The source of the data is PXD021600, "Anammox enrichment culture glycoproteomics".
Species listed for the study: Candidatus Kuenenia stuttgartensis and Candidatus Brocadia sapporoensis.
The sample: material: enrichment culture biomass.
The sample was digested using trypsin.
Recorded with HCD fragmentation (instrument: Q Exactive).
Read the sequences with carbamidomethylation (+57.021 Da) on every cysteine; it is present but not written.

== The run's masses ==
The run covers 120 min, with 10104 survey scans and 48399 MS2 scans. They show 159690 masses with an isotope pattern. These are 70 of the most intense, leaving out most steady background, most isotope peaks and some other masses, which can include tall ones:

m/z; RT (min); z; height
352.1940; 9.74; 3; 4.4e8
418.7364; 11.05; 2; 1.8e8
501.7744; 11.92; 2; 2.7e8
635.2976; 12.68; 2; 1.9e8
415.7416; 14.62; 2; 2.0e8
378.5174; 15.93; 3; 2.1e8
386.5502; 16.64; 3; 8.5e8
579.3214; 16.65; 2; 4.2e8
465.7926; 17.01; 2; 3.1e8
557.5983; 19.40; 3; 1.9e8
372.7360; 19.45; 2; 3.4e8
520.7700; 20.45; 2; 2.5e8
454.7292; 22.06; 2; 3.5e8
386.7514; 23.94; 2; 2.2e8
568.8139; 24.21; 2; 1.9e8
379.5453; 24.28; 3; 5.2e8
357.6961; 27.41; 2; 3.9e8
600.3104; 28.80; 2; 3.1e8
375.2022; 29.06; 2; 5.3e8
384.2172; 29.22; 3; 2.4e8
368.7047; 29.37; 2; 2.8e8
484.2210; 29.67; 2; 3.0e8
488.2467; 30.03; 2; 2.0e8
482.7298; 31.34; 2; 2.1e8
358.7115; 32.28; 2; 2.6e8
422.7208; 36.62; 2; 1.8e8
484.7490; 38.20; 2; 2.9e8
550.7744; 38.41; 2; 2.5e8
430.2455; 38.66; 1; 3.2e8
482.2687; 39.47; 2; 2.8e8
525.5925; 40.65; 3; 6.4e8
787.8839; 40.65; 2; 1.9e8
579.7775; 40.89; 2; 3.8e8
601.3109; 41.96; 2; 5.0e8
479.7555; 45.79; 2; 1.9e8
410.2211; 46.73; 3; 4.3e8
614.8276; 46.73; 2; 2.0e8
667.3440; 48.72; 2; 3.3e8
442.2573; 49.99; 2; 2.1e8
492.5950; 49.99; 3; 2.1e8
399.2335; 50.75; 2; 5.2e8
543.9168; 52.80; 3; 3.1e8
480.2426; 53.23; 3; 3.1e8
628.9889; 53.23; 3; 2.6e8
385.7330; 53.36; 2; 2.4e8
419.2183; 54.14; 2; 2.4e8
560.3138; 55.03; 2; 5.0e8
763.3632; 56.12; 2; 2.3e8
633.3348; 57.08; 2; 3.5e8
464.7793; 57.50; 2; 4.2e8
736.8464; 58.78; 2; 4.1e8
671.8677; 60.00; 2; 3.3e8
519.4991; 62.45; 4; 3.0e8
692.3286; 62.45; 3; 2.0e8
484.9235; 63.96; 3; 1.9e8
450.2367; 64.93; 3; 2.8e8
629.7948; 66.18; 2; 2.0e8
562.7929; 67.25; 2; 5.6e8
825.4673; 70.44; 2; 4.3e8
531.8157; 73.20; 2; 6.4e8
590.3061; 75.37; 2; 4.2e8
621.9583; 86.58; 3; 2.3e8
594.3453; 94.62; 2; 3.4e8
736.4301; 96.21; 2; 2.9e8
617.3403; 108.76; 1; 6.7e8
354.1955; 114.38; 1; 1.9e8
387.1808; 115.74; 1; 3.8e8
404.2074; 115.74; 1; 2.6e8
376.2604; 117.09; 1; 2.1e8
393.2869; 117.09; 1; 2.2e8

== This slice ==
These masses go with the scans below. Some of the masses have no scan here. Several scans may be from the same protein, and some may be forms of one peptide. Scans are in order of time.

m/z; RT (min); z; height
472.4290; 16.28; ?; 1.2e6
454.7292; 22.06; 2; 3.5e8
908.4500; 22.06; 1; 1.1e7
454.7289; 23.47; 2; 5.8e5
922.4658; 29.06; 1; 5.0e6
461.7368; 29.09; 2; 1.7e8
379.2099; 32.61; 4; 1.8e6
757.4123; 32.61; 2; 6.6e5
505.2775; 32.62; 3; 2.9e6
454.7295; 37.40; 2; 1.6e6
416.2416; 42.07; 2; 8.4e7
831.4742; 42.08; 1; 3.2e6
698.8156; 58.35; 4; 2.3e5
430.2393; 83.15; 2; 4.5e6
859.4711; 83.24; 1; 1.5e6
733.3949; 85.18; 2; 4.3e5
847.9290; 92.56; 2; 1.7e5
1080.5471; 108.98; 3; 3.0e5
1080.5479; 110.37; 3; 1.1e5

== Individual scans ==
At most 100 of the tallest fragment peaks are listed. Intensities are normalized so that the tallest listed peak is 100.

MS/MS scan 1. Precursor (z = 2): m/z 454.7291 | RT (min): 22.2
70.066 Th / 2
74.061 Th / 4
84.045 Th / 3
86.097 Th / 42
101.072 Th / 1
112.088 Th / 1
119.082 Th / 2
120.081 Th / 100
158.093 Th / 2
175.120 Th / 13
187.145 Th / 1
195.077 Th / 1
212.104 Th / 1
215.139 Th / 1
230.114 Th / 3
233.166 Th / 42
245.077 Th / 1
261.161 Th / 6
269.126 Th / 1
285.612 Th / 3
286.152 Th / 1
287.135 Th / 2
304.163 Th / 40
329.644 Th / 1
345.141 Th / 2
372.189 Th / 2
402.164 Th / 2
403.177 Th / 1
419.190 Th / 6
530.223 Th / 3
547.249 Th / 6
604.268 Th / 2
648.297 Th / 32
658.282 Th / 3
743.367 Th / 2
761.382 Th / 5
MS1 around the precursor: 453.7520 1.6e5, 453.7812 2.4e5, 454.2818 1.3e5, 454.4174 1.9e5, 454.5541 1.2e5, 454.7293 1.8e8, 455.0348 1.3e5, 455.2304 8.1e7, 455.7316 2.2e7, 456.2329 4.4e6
Call: FLTQDER
Certainty: high, 98%
Competing matches: none found
Protein: Hydrazine synthase subunit alpha (kuste2861, Q1Q0T2, Kuenenia stuttgartiensis)
Marked peaks: 120.081 (immonium F), 233.166 (a(2)), 86.097 (immonium L/I), 304.163 (y(2)), 648.297 (y(5)), 175.120 (y(1)), 261.161 (b(2)), 547.249 (y(4)), 419.190 (y(3)), 761.382 (y(6)), 74.061 (immonium T), 230.114 (internal-TQ), 530.223 (y(4)-NH3), 84.045 (immonium E-H2O), 158.093 (y(1)-NH3), 287.135 (y(2)-NH3), 743.367 (y(6)-H2O), 345.141 (internal-TQD), 372.189 (y(6)-H2O++), 402.164 (y(3)-NH3), 215.139 (internal-LT), 286.152 (y(2)-H2O), 112.088 (immonium R-NH3), 187.145 (internal-LT-CO), 101.072 (immonium Q), 245.077 (internal-DE), 212.104 (internal-TQ-H2O)

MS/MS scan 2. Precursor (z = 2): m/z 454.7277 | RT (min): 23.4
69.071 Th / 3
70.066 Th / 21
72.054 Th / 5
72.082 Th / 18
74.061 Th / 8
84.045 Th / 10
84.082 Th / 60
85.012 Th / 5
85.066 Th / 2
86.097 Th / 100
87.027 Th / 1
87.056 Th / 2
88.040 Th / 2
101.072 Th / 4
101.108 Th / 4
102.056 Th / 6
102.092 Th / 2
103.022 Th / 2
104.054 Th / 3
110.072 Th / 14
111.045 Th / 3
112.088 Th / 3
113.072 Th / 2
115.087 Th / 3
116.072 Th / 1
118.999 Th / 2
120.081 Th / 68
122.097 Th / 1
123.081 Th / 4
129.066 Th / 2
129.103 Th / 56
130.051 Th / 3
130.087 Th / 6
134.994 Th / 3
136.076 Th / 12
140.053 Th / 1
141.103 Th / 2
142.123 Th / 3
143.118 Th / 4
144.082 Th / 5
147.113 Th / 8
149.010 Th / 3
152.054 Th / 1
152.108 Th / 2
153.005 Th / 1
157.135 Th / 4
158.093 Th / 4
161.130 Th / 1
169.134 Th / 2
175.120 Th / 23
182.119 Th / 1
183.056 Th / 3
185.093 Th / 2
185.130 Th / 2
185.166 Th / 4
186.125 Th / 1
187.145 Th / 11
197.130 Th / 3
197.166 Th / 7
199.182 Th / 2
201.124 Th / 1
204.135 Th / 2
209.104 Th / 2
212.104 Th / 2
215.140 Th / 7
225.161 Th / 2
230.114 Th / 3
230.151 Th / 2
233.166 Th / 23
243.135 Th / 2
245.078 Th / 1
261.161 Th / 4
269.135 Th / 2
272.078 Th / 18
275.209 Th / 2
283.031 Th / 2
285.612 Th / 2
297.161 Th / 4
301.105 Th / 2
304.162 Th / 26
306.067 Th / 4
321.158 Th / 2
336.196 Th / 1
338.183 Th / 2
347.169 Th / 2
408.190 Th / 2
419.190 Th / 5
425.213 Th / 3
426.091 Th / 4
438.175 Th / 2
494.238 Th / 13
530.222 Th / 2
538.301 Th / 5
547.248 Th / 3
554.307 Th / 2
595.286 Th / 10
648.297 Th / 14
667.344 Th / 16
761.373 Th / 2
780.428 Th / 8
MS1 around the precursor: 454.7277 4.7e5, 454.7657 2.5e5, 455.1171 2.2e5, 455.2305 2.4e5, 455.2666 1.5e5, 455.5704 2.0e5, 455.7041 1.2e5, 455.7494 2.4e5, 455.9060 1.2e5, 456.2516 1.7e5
Same precursor as scan 1. Recurring here: that scan's b(2), y(1), y(2), y(3), y(4) and y(5).
Call: FLTQDER
Certainty: fairly high, 90%
Competing matches: none found
Protein: Hydrazine synthase subunit alpha (kuste2861, Q1Q0T2, Kuenenia stuttgartiensis)
Marked peaks: 86.097 (immonium L/I), 120.081 (immonium F), 304.162 (y(2)), 175.120 (y(1)), 233.166 (a(2)), 648.297 (y(5)), 84.045 (immonium E-H2O), 74.061 (immonium T), 102.056 (immonium E), 419.190 (y(3)), 101.072 (immonium Q), 158.093 (y(1)-NH3), 261.161 (b(2)), 547.248 (y(4)), 112.088 (immonium R-NH3), 88.040 (immonium D), 530.222 (y(4)-NH3)
Probable co-eluting peptide: KIEISYR, charge 2, m/z 454.77; its peaks: 338.183 (y(2)), 425.213 (y(3)), 538.301 (y(4)), 667.344 (y(5)), 780.428 (y(6))

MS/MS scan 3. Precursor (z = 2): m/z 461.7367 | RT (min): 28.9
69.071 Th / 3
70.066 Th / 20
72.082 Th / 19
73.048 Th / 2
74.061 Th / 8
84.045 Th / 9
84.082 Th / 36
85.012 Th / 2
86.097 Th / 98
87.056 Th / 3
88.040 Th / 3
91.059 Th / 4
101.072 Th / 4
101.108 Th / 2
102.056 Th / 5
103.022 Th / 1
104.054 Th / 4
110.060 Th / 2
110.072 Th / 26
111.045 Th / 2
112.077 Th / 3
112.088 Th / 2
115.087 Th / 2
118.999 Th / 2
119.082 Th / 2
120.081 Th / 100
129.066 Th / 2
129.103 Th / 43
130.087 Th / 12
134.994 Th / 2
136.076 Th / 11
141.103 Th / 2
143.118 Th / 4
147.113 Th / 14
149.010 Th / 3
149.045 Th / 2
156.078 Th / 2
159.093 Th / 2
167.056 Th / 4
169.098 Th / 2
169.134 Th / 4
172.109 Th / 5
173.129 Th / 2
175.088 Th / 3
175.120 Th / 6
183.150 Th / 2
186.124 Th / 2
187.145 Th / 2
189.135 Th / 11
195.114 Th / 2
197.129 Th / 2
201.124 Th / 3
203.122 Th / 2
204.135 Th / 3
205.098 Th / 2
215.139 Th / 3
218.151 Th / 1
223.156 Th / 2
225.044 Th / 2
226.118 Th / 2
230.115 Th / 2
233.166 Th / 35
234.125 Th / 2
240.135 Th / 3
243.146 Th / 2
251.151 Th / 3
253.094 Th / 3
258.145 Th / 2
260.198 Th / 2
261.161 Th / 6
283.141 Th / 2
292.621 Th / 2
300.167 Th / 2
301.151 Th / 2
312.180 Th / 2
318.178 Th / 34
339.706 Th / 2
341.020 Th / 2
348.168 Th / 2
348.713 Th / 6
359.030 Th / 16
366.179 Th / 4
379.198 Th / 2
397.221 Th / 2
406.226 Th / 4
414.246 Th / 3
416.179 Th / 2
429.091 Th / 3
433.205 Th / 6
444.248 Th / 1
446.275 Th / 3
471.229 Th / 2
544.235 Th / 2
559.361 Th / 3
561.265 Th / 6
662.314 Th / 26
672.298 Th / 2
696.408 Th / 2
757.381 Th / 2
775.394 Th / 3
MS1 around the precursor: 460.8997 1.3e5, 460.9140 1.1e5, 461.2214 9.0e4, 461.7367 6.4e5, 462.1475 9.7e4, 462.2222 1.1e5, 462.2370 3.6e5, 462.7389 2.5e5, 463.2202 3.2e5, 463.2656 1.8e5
Against scan 1, this peptide measures about 14.02 Da heavier. Shared peaks include scan 1's b(2). Moved by the same mass: that scan's y(1) to 189.135, y(2) to 318.178, y(3) to 433.205, y(4) to 561.265, y(5) to 662.314.
Call: FLTQDER(me)
Certainty: medium, 75%
Competing matches: FLTQDE(me)R, very low, 10%
Protein: Hydrazine synthase subunit alpha (kuste2861, Q1Q0T2, Kuenenia stuttgartiensis)
Marked peaks, assuming the first: 120.081 (immonium F), 86.097 (immonium L/I), 233.166 (a(2)), 318.178 (y(2)), 662.314 (y(5)), 189.135 (y(1)), 84.045 (immonium E-H2O), 74.061 (immonium T), 433.205 (y(3)), 261.161 (b(2)), 561.265 (y(4)), 172.109 (y(1)-NH3), 102.056 (immonium E), 101.072 (immonium Q), 215.139 (internal-LT), 775.394 (y(6)), 88.040 (immonium D), 230.115 (internal-TQ), 197.129 (internal-LT-H2O), 416.179 (y(3)-NH3), 187.145 (internal-LT-CO), 544.235 (y(4)-NH3), 300.167 (y(2)-H2O), 301.151 (y(2)-NH3), 757.381 (y(6)-H2O), 379.198 (y(6)-H2O++)

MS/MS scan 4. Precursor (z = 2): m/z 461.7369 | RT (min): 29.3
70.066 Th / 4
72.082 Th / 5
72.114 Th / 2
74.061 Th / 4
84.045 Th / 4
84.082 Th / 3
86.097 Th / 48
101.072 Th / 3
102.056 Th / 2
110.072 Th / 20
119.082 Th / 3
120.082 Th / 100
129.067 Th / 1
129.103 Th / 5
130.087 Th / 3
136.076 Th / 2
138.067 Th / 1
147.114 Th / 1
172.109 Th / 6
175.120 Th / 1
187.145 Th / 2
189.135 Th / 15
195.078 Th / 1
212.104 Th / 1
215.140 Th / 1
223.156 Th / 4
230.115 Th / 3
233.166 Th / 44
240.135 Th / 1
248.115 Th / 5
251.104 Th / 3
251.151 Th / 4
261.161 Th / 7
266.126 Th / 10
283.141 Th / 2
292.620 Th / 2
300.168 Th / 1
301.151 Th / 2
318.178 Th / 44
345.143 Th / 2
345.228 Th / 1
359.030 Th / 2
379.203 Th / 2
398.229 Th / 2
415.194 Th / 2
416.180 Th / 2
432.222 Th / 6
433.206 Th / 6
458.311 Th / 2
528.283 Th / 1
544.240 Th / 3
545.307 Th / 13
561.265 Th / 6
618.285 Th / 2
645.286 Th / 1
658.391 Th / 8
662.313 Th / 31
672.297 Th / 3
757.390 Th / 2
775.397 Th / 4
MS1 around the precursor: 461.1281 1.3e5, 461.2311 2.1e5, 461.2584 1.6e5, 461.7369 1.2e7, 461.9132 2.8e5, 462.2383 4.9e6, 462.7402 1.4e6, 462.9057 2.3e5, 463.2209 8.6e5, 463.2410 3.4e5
Relative to scan 1, the neutral mass is about 14.02 Da heavier. Recurring here: that scan's b(2). Moved by the same mass: that scan's y(1) to 189.135, y(2) to 318.178, y(3) to 433.206, y(4) to 561.265, y(5) to 662.313.
Call: FLTQDER(me)
Certainty: fairly high, 85%
Competing matches: something unlisted, very low, 15%
Protein: Hydrazine synthase subunit alpha (kuste2861, Q1Q0T2, Kuenenia stuttgartiensis)
Marked peaks: 120.082 (immonium F), 86.097 (immonium L/I), 318.178 (y(2)), 233.166 (a(2)), 662.313 (y(5)), 189.135 (y(1)), 261.161 (b(2)), 561.265 (y(4)), 172.109 (y(1)-NH3), 433.206 (y(3)), 84.045 (immonium E-H2O), 74.061 (immonium T), 775.397 (y(6)), 230.115 (internal-TQ), 101.072 (immonium Q), 544.240 (y(4)-NH3), 415.194 (y(3)-H2O), 416.180 (y(3)-NH3), 345.143 (internal-TQD), 757.390 (y(6)-H2O), 301.151 (y(2)-NH3), 102.056 (immonium E), 187.145 (internal-LT-CO), 300.168 (y(2)-H2O), 645.286 (y(5)-NH3), 215.140 (internal-LT), 212.104 (internal-TQ-H2O)

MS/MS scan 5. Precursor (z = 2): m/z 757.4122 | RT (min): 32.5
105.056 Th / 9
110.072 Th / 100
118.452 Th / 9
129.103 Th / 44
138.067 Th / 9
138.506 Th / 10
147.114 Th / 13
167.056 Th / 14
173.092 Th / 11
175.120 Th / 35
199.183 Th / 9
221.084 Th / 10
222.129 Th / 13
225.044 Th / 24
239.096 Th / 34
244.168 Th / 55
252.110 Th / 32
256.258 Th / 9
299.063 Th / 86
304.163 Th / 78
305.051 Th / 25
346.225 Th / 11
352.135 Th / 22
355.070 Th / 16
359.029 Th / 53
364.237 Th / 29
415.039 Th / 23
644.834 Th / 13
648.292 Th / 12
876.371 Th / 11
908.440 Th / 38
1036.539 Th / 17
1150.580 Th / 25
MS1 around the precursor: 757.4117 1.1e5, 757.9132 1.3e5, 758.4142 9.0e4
Relative to scan 1, this peptide measures about 605.37 Da heavier. The peaks in common include scan 1's y(1), y(2) and y(5).
Call: LLHNKFLTQDER
Certainty: high, 99%
Competing matches: none found
Protein: Hydrazine synthase subunit alpha (kuste2861, Q1Q0T2, Kuenenia stuttgartiensis)
Marked peaks: 110.072 (immonium H), 304.163 (y(2)), 908.440 (y(7)), 175.120 (y(1)), 364.237 (b(3)), 1150.580 (y(9)), 1036.539 (y(8)), 648.292 (y(5)), 346.225 (b(3)-H2O), 199.183 (a(2))

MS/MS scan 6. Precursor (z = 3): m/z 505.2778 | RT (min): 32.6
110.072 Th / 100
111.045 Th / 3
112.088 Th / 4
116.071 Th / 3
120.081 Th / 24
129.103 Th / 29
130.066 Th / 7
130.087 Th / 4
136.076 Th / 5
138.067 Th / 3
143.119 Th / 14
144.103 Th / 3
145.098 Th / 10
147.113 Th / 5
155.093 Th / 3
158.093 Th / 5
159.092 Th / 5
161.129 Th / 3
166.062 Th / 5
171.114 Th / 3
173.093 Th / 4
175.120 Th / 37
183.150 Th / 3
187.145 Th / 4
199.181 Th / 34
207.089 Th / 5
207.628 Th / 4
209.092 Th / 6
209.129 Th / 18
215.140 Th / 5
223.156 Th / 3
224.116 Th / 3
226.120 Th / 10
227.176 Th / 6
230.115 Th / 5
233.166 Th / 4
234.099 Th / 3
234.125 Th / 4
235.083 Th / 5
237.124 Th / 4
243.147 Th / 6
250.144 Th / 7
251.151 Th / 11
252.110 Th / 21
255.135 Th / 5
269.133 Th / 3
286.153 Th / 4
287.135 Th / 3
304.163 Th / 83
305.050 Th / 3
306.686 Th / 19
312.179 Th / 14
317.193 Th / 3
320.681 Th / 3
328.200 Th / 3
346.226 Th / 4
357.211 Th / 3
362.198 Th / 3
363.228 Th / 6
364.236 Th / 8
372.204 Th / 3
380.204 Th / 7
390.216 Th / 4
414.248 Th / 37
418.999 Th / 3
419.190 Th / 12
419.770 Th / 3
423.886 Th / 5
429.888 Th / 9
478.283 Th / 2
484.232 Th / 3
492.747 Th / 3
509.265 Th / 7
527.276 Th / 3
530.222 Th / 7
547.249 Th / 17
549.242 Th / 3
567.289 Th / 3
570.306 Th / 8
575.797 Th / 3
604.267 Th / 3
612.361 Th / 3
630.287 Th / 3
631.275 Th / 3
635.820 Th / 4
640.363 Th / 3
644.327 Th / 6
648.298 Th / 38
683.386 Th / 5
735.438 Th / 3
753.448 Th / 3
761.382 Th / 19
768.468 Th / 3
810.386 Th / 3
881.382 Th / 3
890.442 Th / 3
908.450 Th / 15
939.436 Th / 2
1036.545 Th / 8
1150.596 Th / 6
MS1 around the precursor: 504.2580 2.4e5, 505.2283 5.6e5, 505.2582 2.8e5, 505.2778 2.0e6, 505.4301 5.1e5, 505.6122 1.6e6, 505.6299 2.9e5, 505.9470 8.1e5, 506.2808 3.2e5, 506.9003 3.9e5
Same neutral mass as scan 5, in a different charge state and at about the same time. The peaks in common include that scan's b(3), y(1), y(2), y(5), y(7), y(8) and y(9).
Call: LLHNKFLTQDER
Certainty: high, 99%
Competing matches: none found
Protein: Hydrazine synthase subunit alpha (kuste2861, Q1Q0T2, Kuenenia stuttgartiensis)
Marked peaks: 110.072 (immonium H), 304.163 (y(2)), 648.298 (y(5)), 175.120 (y(1)), 199.181 (a(2)), 120.081 (immonium F), 252.110 (internal-HN), 761.382 (y(6)), 547.249 (y(4)), 908.450 (y(7)), 419.190 (y(3)), 251.151 (internal-LH), 429.888 (y(10)+++), 1036.545 (y(8)), 364.236 (b(3)), 530.222 (y(4)-NH3), 380.204 (internal-HNK), 1150.596 (y(9)), 243.147 (internal-NK), 644.327 (y(10)++), 227.176 (b(2)), 158.093 (y(1)-NH3), 215.140 (internal-LT), 230.115 (internal-TQ), 112.088 (immonium R-NH3), 286.153 (y(2)-H2O), 187.145 (internal-LT-CO), 390.216 (internal-NKF), 346.226 (b(3)-H2O), 635.820 (y(10)-NH3++), 631.275 (y(5)-NH3), 287.135 (y(2)-NH3), 527.276 (internal-HNKF), 753.448 (b(6)), 575.797 (y(9)++), 630.287 (y(5)-H2O), 735.438 (b(6)-H2O), 224.116 (internal-HN-CO), 223.156 (internal-LH-CO), 567.289 (y(9)-NH3++), 890.442 (y(7)-H2O), 478.283 (b(4))

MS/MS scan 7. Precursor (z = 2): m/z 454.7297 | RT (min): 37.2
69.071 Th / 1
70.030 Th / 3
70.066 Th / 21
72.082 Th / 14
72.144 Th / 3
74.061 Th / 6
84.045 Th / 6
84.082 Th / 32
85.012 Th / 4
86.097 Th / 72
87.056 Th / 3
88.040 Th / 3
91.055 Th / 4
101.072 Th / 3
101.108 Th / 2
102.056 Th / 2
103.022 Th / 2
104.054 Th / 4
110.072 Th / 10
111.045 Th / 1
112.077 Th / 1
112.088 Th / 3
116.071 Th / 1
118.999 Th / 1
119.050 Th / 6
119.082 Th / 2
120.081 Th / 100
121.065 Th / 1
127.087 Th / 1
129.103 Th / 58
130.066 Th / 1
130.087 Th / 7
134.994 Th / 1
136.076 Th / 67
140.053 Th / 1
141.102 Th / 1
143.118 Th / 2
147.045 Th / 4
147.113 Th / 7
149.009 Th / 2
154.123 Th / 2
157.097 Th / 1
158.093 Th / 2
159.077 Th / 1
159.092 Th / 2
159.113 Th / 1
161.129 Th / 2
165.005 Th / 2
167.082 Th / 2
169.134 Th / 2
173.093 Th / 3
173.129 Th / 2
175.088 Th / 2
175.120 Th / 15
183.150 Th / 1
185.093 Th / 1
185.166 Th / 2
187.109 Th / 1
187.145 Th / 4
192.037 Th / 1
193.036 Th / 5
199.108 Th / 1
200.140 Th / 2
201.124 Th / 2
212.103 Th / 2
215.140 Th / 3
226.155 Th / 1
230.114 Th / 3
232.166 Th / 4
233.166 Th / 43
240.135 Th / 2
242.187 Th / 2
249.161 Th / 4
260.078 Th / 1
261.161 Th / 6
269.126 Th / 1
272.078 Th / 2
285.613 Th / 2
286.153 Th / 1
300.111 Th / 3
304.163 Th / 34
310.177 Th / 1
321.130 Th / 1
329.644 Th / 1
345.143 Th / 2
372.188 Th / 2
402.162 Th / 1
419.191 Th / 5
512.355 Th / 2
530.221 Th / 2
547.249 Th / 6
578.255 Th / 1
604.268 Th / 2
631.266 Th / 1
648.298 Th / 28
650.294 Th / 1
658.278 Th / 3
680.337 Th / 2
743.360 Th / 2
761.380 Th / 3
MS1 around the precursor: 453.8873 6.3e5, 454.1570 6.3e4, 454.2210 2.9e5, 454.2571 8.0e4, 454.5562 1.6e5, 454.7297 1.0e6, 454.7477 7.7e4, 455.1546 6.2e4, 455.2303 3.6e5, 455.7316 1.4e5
Same precursor as scan 1, but 15 min later. Shared peaks include that scan's b(2), y(1), y(2), y(3), y(4), y(5) and y(6).
Call: FLTQDER
Certainty: fairly high, 95%
Competing matches: none found
Protein: Hydrazine synthase subunit alpha (kuste2861, Q1Q0T2, Kuenenia stuttgartiensis)
Marked peaks: 120.081 (immonium F), 86.097 (immonium L/I), 233.166 (a(2)), 304.163 (y(2)), 648.298 (y(5)), 175.120 (y(1)), 74.061 (immonium T), 547.249 (y(4)), 84.045 (immonium E-H2O), 261.161 (b(2)), 419.191 (y(3)), 187.145 (internal-LT-CO), 761.380 (y(6)), 101.072 (immonium Q), 215.140 (internal-LT), 230.114 (internal-TQ), 112.088 (immonium R-NH3), 88.040 (immonium D), 102.056 (immonium E), 212.103 (internal-TQ-H2O), 158.093 (y(1)-NH3), 372.188 (y(6)-H2O++), 530.221 (y(4)-NH3), 345.143 (internal-TQD), 402.162 (y(3)-NH3), 631.266 (y(5)-NH3), 286.153 (y(2)-H2O)

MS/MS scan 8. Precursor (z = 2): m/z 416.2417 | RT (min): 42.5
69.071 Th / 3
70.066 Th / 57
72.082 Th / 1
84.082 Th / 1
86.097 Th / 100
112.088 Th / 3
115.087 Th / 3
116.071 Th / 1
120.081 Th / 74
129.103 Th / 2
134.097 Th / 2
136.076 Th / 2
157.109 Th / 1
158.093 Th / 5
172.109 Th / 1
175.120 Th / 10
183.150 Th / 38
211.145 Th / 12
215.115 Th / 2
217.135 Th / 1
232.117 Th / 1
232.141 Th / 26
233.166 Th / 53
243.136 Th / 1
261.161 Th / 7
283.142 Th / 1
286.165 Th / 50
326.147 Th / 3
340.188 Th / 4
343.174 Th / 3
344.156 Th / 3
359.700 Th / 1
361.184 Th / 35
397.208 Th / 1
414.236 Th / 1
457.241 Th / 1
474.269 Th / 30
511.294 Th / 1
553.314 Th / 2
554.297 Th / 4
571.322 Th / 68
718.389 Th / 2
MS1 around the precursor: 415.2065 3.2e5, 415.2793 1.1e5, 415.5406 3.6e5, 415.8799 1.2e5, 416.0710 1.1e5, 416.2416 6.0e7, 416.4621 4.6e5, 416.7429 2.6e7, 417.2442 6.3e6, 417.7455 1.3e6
Call: IFPIEGR
Certainty: high, 99%
Competing matches: none found
Protein: Hydrazine synthase subunit alpha (kuste2861, Q1Q0T2, Kuenenia stuttgartiensis)
Marked peaks: 86.097 (immonium L/I), 120.081 (immonium F), 571.322 (y(5)), 70.066 (immonium P), 233.166 (a(2)), 286.165 (y(5)++), 183.150 (internal-PI-CO), 361.184 (y(3)), 474.269 (y(4)), 232.141 (y(2)), 211.145 (internal-PI), 175.120 (y(1)), 261.161 (b(2)), 158.093 (y(1)-NH3), 340.188 (internal-PIE), 554.297 (y(5)-NH3), 343.174 (y(3)-H2O), 344.156 (y(3)-NH3), 112.088 (immonium R-NH3), 215.115 (y(2)-NH3), 718.389 (y(6)), 553.314 (y(5)-H2O), 359.700 (y(6)++), 157.109 (y(1)-H2O), 397.208 (internal-PIEG), 457.241 (y(4)-NH3), 243.136 (internal-IE)

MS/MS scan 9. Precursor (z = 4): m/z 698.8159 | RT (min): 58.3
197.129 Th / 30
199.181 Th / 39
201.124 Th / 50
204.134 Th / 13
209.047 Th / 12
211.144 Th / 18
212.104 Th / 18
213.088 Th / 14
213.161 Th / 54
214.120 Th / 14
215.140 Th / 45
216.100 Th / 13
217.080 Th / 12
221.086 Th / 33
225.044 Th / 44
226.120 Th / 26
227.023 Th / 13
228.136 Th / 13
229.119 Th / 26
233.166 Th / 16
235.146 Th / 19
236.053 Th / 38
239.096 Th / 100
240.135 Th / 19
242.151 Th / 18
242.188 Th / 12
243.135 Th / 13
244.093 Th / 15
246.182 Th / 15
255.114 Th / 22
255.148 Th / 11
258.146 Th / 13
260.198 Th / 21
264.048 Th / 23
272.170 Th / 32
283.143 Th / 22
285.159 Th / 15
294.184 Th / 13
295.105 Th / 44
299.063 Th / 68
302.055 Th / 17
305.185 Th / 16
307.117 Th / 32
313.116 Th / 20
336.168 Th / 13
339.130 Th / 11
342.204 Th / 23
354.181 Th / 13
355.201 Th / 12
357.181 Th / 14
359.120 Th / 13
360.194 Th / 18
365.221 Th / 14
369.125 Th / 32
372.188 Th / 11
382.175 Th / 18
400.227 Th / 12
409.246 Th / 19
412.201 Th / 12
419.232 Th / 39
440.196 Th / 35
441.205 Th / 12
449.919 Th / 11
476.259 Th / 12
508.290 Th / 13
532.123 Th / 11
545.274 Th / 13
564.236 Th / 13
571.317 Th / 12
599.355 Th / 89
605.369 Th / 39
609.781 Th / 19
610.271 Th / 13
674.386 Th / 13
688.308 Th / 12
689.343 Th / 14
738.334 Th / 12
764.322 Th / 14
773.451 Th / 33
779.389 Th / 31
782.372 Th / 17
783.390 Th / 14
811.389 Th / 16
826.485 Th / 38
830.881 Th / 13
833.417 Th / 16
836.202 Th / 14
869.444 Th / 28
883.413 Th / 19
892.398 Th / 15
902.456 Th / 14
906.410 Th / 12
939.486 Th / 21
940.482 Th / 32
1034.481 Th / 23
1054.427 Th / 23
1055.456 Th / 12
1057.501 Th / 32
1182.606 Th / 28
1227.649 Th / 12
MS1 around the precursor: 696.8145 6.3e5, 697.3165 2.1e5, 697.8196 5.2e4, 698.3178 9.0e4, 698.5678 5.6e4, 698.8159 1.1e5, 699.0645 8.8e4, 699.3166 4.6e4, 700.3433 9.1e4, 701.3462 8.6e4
Call: no peptide assigned

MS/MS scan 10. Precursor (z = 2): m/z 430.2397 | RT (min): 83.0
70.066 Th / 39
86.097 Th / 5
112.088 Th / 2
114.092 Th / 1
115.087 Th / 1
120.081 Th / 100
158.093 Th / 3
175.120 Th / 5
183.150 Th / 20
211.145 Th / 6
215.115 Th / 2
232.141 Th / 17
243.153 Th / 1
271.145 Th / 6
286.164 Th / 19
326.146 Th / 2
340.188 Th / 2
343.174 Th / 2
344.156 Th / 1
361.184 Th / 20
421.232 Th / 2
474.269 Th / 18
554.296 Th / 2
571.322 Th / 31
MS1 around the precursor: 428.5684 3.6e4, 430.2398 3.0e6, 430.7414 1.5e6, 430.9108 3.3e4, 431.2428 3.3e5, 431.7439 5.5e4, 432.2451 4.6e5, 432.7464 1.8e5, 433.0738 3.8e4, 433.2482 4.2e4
Against scan 8, the neutral mass is about 28.00 Da heavier. Shared peaks include that scan's y(1), y(2), y(3), y(4), y(5) and y(5)++.
Call: (fo)-IFPIEGR
Certainty: fairly high, 90%
Competing matches: none found
Protein: Hydrazine synthase subunit alpha (kuste2861, Q1Q0T2, Kuenenia stuttgartiensis)
Marked peaks: 120.081 (immonium F), 70.066 (immonium P), 571.322 (y(5)), 183.150 (internal-PI-CO), 361.184 (y(3)), 286.164 (y(5)++), 474.269 (y(4)), 232.141 (y(2)), 211.145 (internal-PI), 271.145 (b(2)-H2O), 86.097 (immonium L/I), 175.120 (y(1)), 158.093 (y(1)-NH3), 340.188 (internal-PIE), 421.232 (parent-H2O++), 112.088 (immonium R-NH3), 215.115 (y(2)-NH3), 554.296 (y(5)-NH3), 343.174 (y(3)-H2O), 344.156 (y(3)-NH3), 114.092 (a(1))

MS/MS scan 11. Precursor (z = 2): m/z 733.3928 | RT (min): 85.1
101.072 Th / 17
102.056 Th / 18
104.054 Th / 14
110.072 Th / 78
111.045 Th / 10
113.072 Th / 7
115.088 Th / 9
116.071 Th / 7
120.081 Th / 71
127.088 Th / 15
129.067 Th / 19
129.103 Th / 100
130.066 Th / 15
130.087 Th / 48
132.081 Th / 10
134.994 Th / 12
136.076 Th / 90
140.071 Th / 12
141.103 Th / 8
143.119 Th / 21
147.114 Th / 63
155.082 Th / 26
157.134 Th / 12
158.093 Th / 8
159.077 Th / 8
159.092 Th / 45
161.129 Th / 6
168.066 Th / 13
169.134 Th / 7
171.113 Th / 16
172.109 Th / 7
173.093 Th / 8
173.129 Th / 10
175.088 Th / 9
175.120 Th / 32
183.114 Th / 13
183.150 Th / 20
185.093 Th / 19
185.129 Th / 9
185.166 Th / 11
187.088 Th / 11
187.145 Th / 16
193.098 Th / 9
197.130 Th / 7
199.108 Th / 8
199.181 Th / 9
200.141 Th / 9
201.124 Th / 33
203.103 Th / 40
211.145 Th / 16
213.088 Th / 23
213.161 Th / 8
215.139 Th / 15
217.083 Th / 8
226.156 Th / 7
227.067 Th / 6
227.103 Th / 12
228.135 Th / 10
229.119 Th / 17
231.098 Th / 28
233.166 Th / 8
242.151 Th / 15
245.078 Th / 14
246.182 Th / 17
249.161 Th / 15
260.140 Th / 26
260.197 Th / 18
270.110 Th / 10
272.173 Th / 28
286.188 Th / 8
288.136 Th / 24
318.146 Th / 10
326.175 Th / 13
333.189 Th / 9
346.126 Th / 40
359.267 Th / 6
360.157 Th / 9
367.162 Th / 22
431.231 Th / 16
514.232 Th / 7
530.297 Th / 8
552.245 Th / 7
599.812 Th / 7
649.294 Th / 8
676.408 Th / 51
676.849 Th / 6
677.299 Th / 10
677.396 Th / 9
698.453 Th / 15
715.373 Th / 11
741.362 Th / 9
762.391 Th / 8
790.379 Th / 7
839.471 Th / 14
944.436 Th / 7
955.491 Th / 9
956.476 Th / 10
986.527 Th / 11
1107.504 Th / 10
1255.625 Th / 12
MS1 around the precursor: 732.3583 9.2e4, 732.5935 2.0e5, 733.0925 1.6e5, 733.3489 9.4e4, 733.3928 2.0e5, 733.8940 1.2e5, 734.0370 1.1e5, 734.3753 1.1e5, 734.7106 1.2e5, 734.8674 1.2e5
Call: IPGPDFYPGYLVK
Certainty: high, 99%
Competing matches: none found
Protein: Hydrazine synthase subunit alpha (kuste2861, Q1Q0T2, Kuenenia stuttgartiensis)
Marked peaks: 129.103 (y(1)-H2O), 136.076 (immonium Y), 120.081 (immonium F), 147.114 (y(1)), 676.408 (y(6)), 130.087 (y(1)-NH3), 367.162 (internal-PGPD), 183.150 (a(2)), 246.182 (y(2)), 211.145 (b(2)), 431.231 (internal-PGYL), 839.471 (y(7)), 1255.625 (y(11)), 986.527 (y(8)), 318.146 (internal-YPG), 677.299 (internal-PGPDFY), 270.110 (internal-GPD), 1107.504 (b(10)), 360.157 (internal-PDF), 530.297 (internal-PGYLV), 514.232 (internal-PGPDF), 599.812 (y(10)++), 790.379 (b(7)), 359.267 (y(3)), 676.849 (y(12)++)

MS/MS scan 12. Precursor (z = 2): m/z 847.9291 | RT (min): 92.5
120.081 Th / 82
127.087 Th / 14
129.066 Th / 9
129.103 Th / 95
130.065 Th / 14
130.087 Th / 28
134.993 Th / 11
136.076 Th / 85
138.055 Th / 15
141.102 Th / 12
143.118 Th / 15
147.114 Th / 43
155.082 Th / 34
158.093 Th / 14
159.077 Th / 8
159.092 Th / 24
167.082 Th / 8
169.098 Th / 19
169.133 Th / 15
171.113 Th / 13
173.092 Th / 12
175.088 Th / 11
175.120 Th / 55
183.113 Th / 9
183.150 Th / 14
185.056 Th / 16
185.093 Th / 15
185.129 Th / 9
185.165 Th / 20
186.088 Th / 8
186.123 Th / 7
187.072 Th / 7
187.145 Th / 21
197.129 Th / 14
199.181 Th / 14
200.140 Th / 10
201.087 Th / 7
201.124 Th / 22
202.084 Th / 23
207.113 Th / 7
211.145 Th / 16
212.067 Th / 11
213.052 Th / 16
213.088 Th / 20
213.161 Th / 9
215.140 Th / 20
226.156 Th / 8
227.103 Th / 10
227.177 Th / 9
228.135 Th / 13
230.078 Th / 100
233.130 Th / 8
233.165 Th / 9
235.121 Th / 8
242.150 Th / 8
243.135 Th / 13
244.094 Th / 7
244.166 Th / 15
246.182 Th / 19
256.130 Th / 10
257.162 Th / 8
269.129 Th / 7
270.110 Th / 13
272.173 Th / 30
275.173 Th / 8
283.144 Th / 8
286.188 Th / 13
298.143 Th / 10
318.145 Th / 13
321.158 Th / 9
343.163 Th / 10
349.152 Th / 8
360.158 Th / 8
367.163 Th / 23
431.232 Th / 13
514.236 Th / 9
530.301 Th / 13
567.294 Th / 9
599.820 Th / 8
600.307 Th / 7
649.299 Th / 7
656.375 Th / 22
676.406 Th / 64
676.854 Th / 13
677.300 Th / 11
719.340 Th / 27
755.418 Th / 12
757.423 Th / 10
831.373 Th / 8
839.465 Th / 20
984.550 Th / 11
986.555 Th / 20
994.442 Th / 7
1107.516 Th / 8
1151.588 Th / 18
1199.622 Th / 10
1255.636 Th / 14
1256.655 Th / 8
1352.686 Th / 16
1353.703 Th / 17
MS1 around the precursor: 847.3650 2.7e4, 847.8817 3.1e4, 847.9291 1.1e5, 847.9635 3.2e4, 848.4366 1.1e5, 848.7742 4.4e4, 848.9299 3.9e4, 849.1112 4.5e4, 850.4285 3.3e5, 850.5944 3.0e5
Relative to scan 11, this peptide measures about 229.07 Da heavier. Recurring here: scan 11's y(1), y(2), y(6), y(7), y(10)++, y(11) and y(12)++.
Call: DNIPGPDFYPGYLVK
Certainty: high, 99%
Competing matches: none found
Protein: Hydrazine synthase subunit alpha (kuste2861, Q1Q0T2, Kuenenia stuttgartiensis)
Marked peaks: 230.078 (b(2)), 129.103 (y(1)-H2O), 136.076 (immonium Y), 120.081 (immonium F), 676.406 (y(6)), 147.114 (y(1)), 130.087 (y(1)-NH3), 202.084 (a(2)), 367.163 (internal-PGPD), 839.465 (y(7)), 246.182 (y(2)), 1352.686 (y(12)), 213.052 (b(2)-NH3), 1255.636 (y(11)), 318.145 (internal-YPG), 431.232 (internal-PGYL), 676.854 (y(12)++), 270.110 (internal-GPD), 530.301 (internal-PGYLV), 677.300 (internal-PGPDFY), 212.067 (b(2)-H2O), 343.163 (b(3)), 514.236 (internal-PGPDF), 360.158 (internal-PDF), 599.820 (y(10)++)

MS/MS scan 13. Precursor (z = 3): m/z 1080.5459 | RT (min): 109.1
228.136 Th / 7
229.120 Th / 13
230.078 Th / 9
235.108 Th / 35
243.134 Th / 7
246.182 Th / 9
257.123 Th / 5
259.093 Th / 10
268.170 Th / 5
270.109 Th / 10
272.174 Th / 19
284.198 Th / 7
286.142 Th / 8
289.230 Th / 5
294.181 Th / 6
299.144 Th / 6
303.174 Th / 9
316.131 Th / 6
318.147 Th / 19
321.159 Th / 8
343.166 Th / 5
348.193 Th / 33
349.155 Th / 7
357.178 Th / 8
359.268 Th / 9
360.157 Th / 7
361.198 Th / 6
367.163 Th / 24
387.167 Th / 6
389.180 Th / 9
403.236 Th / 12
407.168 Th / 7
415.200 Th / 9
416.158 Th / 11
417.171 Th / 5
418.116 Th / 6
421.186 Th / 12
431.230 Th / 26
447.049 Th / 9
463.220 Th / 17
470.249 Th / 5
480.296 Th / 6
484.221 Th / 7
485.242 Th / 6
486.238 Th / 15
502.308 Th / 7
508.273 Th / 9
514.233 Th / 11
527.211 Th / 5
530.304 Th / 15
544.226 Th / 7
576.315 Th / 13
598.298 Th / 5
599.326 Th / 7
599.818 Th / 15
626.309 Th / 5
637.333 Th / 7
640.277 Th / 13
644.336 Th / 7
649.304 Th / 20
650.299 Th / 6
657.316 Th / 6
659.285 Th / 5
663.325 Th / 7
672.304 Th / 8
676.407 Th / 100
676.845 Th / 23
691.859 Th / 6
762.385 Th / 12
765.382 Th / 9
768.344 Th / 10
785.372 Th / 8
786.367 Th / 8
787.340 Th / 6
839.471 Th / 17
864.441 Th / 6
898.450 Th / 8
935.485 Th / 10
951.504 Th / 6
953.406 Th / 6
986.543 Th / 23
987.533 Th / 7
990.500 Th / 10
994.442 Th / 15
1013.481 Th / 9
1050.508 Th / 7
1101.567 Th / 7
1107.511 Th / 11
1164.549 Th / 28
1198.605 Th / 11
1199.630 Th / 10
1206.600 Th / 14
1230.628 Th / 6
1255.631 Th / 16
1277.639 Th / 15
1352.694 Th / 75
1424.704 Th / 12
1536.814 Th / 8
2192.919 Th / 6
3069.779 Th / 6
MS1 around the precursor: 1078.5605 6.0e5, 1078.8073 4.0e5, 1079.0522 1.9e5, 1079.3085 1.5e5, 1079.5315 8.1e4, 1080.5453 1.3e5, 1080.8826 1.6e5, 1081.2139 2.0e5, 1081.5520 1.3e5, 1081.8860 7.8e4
Compared with scan 12, this peptide measures about 1544.77 Da heavier. The peaks in common include scan 12's y(2), y(6), y(7), y(10)++, y(11), y(12) and y(12)++.
Call: YAIVEWIDLGAQWDNIPGPDFYPGYLVK
Certainty: fairly high, 90%
Competing matches: none found
Protein: Hydrazine synthase subunit alpha (kuste2861, Q1Q0T2, Kuenenia stuttgartiensis)
Marked peaks: 676.407 (y(6)), 1352.694 (y(12)), 235.108 (b(2)), 348.193 (b(3)), 431.230 (internal-PGYL), 367.163 (internal-PGPD), 676.845 (y(12)++), 986.543 (y(8)), 318.147 (internal-YPG), 839.471 (y(7)), 1255.631 (y(11)), 599.818 (y(10)++), 762.385 (b(6)), 1198.605 (y(10)), 416.158 (internal-WDN), 514.233 (internal-PGPDF), 270.109 (internal-GPD), 990.500 (b(8)), 359.268 (y(3)), 415.200 (internal-VEW), 246.182 (y(2)), 286.142 (internal-DLG), 357.178 (internal-DLGA), 1101.567 (y(9)), 284.198 (internal-AIV), 360.157 (internal-PDF), 1230.628 (y(22)-H2O++), 257.123 (internal-GAQ)

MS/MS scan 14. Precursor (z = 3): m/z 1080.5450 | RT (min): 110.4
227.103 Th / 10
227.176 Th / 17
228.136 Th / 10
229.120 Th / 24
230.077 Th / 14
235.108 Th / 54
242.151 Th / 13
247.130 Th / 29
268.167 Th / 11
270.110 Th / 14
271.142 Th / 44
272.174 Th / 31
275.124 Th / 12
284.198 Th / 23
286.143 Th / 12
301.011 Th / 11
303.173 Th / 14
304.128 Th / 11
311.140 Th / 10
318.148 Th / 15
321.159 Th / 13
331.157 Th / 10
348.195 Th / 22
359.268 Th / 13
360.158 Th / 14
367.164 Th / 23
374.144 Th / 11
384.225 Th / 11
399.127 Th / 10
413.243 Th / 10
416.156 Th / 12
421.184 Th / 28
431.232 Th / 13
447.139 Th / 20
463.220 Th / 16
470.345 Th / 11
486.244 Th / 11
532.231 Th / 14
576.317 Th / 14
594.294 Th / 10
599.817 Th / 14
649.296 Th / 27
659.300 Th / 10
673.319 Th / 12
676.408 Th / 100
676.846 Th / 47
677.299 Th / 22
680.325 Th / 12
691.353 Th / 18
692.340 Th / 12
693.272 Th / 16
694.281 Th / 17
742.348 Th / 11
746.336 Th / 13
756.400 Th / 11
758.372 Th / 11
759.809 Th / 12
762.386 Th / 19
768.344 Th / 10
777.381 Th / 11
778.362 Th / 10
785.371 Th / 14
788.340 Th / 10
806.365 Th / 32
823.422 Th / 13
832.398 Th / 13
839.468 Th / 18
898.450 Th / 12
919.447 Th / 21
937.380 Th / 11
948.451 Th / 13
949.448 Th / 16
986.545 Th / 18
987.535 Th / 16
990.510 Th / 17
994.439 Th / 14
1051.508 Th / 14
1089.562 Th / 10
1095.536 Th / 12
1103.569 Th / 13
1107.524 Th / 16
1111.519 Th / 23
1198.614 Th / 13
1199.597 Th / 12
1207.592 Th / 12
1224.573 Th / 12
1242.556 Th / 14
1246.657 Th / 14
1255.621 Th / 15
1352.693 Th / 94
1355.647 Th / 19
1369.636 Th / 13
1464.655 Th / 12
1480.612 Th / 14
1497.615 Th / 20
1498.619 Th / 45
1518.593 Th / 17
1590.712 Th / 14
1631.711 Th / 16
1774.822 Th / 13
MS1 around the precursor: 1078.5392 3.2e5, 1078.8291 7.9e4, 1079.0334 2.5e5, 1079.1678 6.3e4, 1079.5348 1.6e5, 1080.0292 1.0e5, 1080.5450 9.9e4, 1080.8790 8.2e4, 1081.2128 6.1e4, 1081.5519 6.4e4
The same precursor as scan 13. Recurring here: scan 13's y(6), y(7), y(8), y(10), y(10)++, y(11), y(12) and y(12)++.
Call: YAIVEWIDLGAQWDNIPGPDFYPGYLVK
Certainty: fairly high, 90%
Competing matches: none found
Protein: Hydrazine synthase subunit alpha (kuste2861, Q1Q0T2, Kuenenia stuttgartiensis)
Marked peaks: 676.408 (y(6)), 1352.693 (y(12)), 235.108 (b(2)), 676.846 (y(12)++), 367.164 (internal-PGPD), 284.198 (internal-AIV), 348.195 (b(3)), 677.299 (internal-PGPDFY), 762.386 (b(6)), 839.468 (y(7)), 986.545 (y(8)), 990.510 (b(8)), 318.148 (internal-YPG), 1255.621 (y(11)), 270.110 (internal-GPD), 599.817 (y(10)++), 360.158 (internal-PDF), 431.232 (internal-PGYL), 1103.569 (b(9)), 242.151 (internal-LGA), 1774.822 (b(15)), 359.268 (y(3)), 1198.614 (y(10)), 416.156 (internal-WDN), 286.143 (internal-DLG), 268.167 (internal-IPG), 413.243 (internal-AIVE)

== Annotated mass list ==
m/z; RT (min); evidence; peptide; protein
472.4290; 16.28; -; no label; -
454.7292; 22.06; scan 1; FLTQDER; kuste2861
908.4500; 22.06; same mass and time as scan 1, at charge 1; FLTQDER; kuste2861
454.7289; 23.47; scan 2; FLTQDER; kuste2861
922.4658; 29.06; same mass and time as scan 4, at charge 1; FLTQDER(me); kuste2861
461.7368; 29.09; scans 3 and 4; FLTQDER(me); kuste2861
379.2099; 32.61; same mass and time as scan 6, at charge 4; LLHNKFLTQDER; kuste2861
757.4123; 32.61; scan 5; LLHNKFLTQDER; kuste2861
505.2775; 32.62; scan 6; LLHNKFLTQDER; kuste2861
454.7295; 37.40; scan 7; FLTQDER; kuste2861
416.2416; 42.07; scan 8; IFPIEGR; kuste2861
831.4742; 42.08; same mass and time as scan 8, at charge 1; IFPIEGR; kuste2861
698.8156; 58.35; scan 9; no label; -
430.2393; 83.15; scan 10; (fo)-IFPIEGR; kuste2861
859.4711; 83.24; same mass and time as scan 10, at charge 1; (fo)-IFPIEGR; kuste2861
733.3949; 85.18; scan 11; IPGPDFYPGYLVK; kuste2861
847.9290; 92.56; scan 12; DNIPGPDFYPGYLVK; kuste2861
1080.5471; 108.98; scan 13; YAIVEWIDLGAQWDNIPGPDFYPGYLVK; kuste2861
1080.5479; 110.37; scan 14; YAIVEWIDLGAQWDNIPGPDFYPGYLVK; kuste2861

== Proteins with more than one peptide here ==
- Scans 1, 2, 3, 4, 5, 6, 7, 8, 10, 11, 12, 13 and 14: 6 peptides of Hydrazine synthase subunit alpha (kuste2861, Q1Q0T2, Kuenenia stuttgartiensis). These scans cover residues 763-809 of its 809 residues.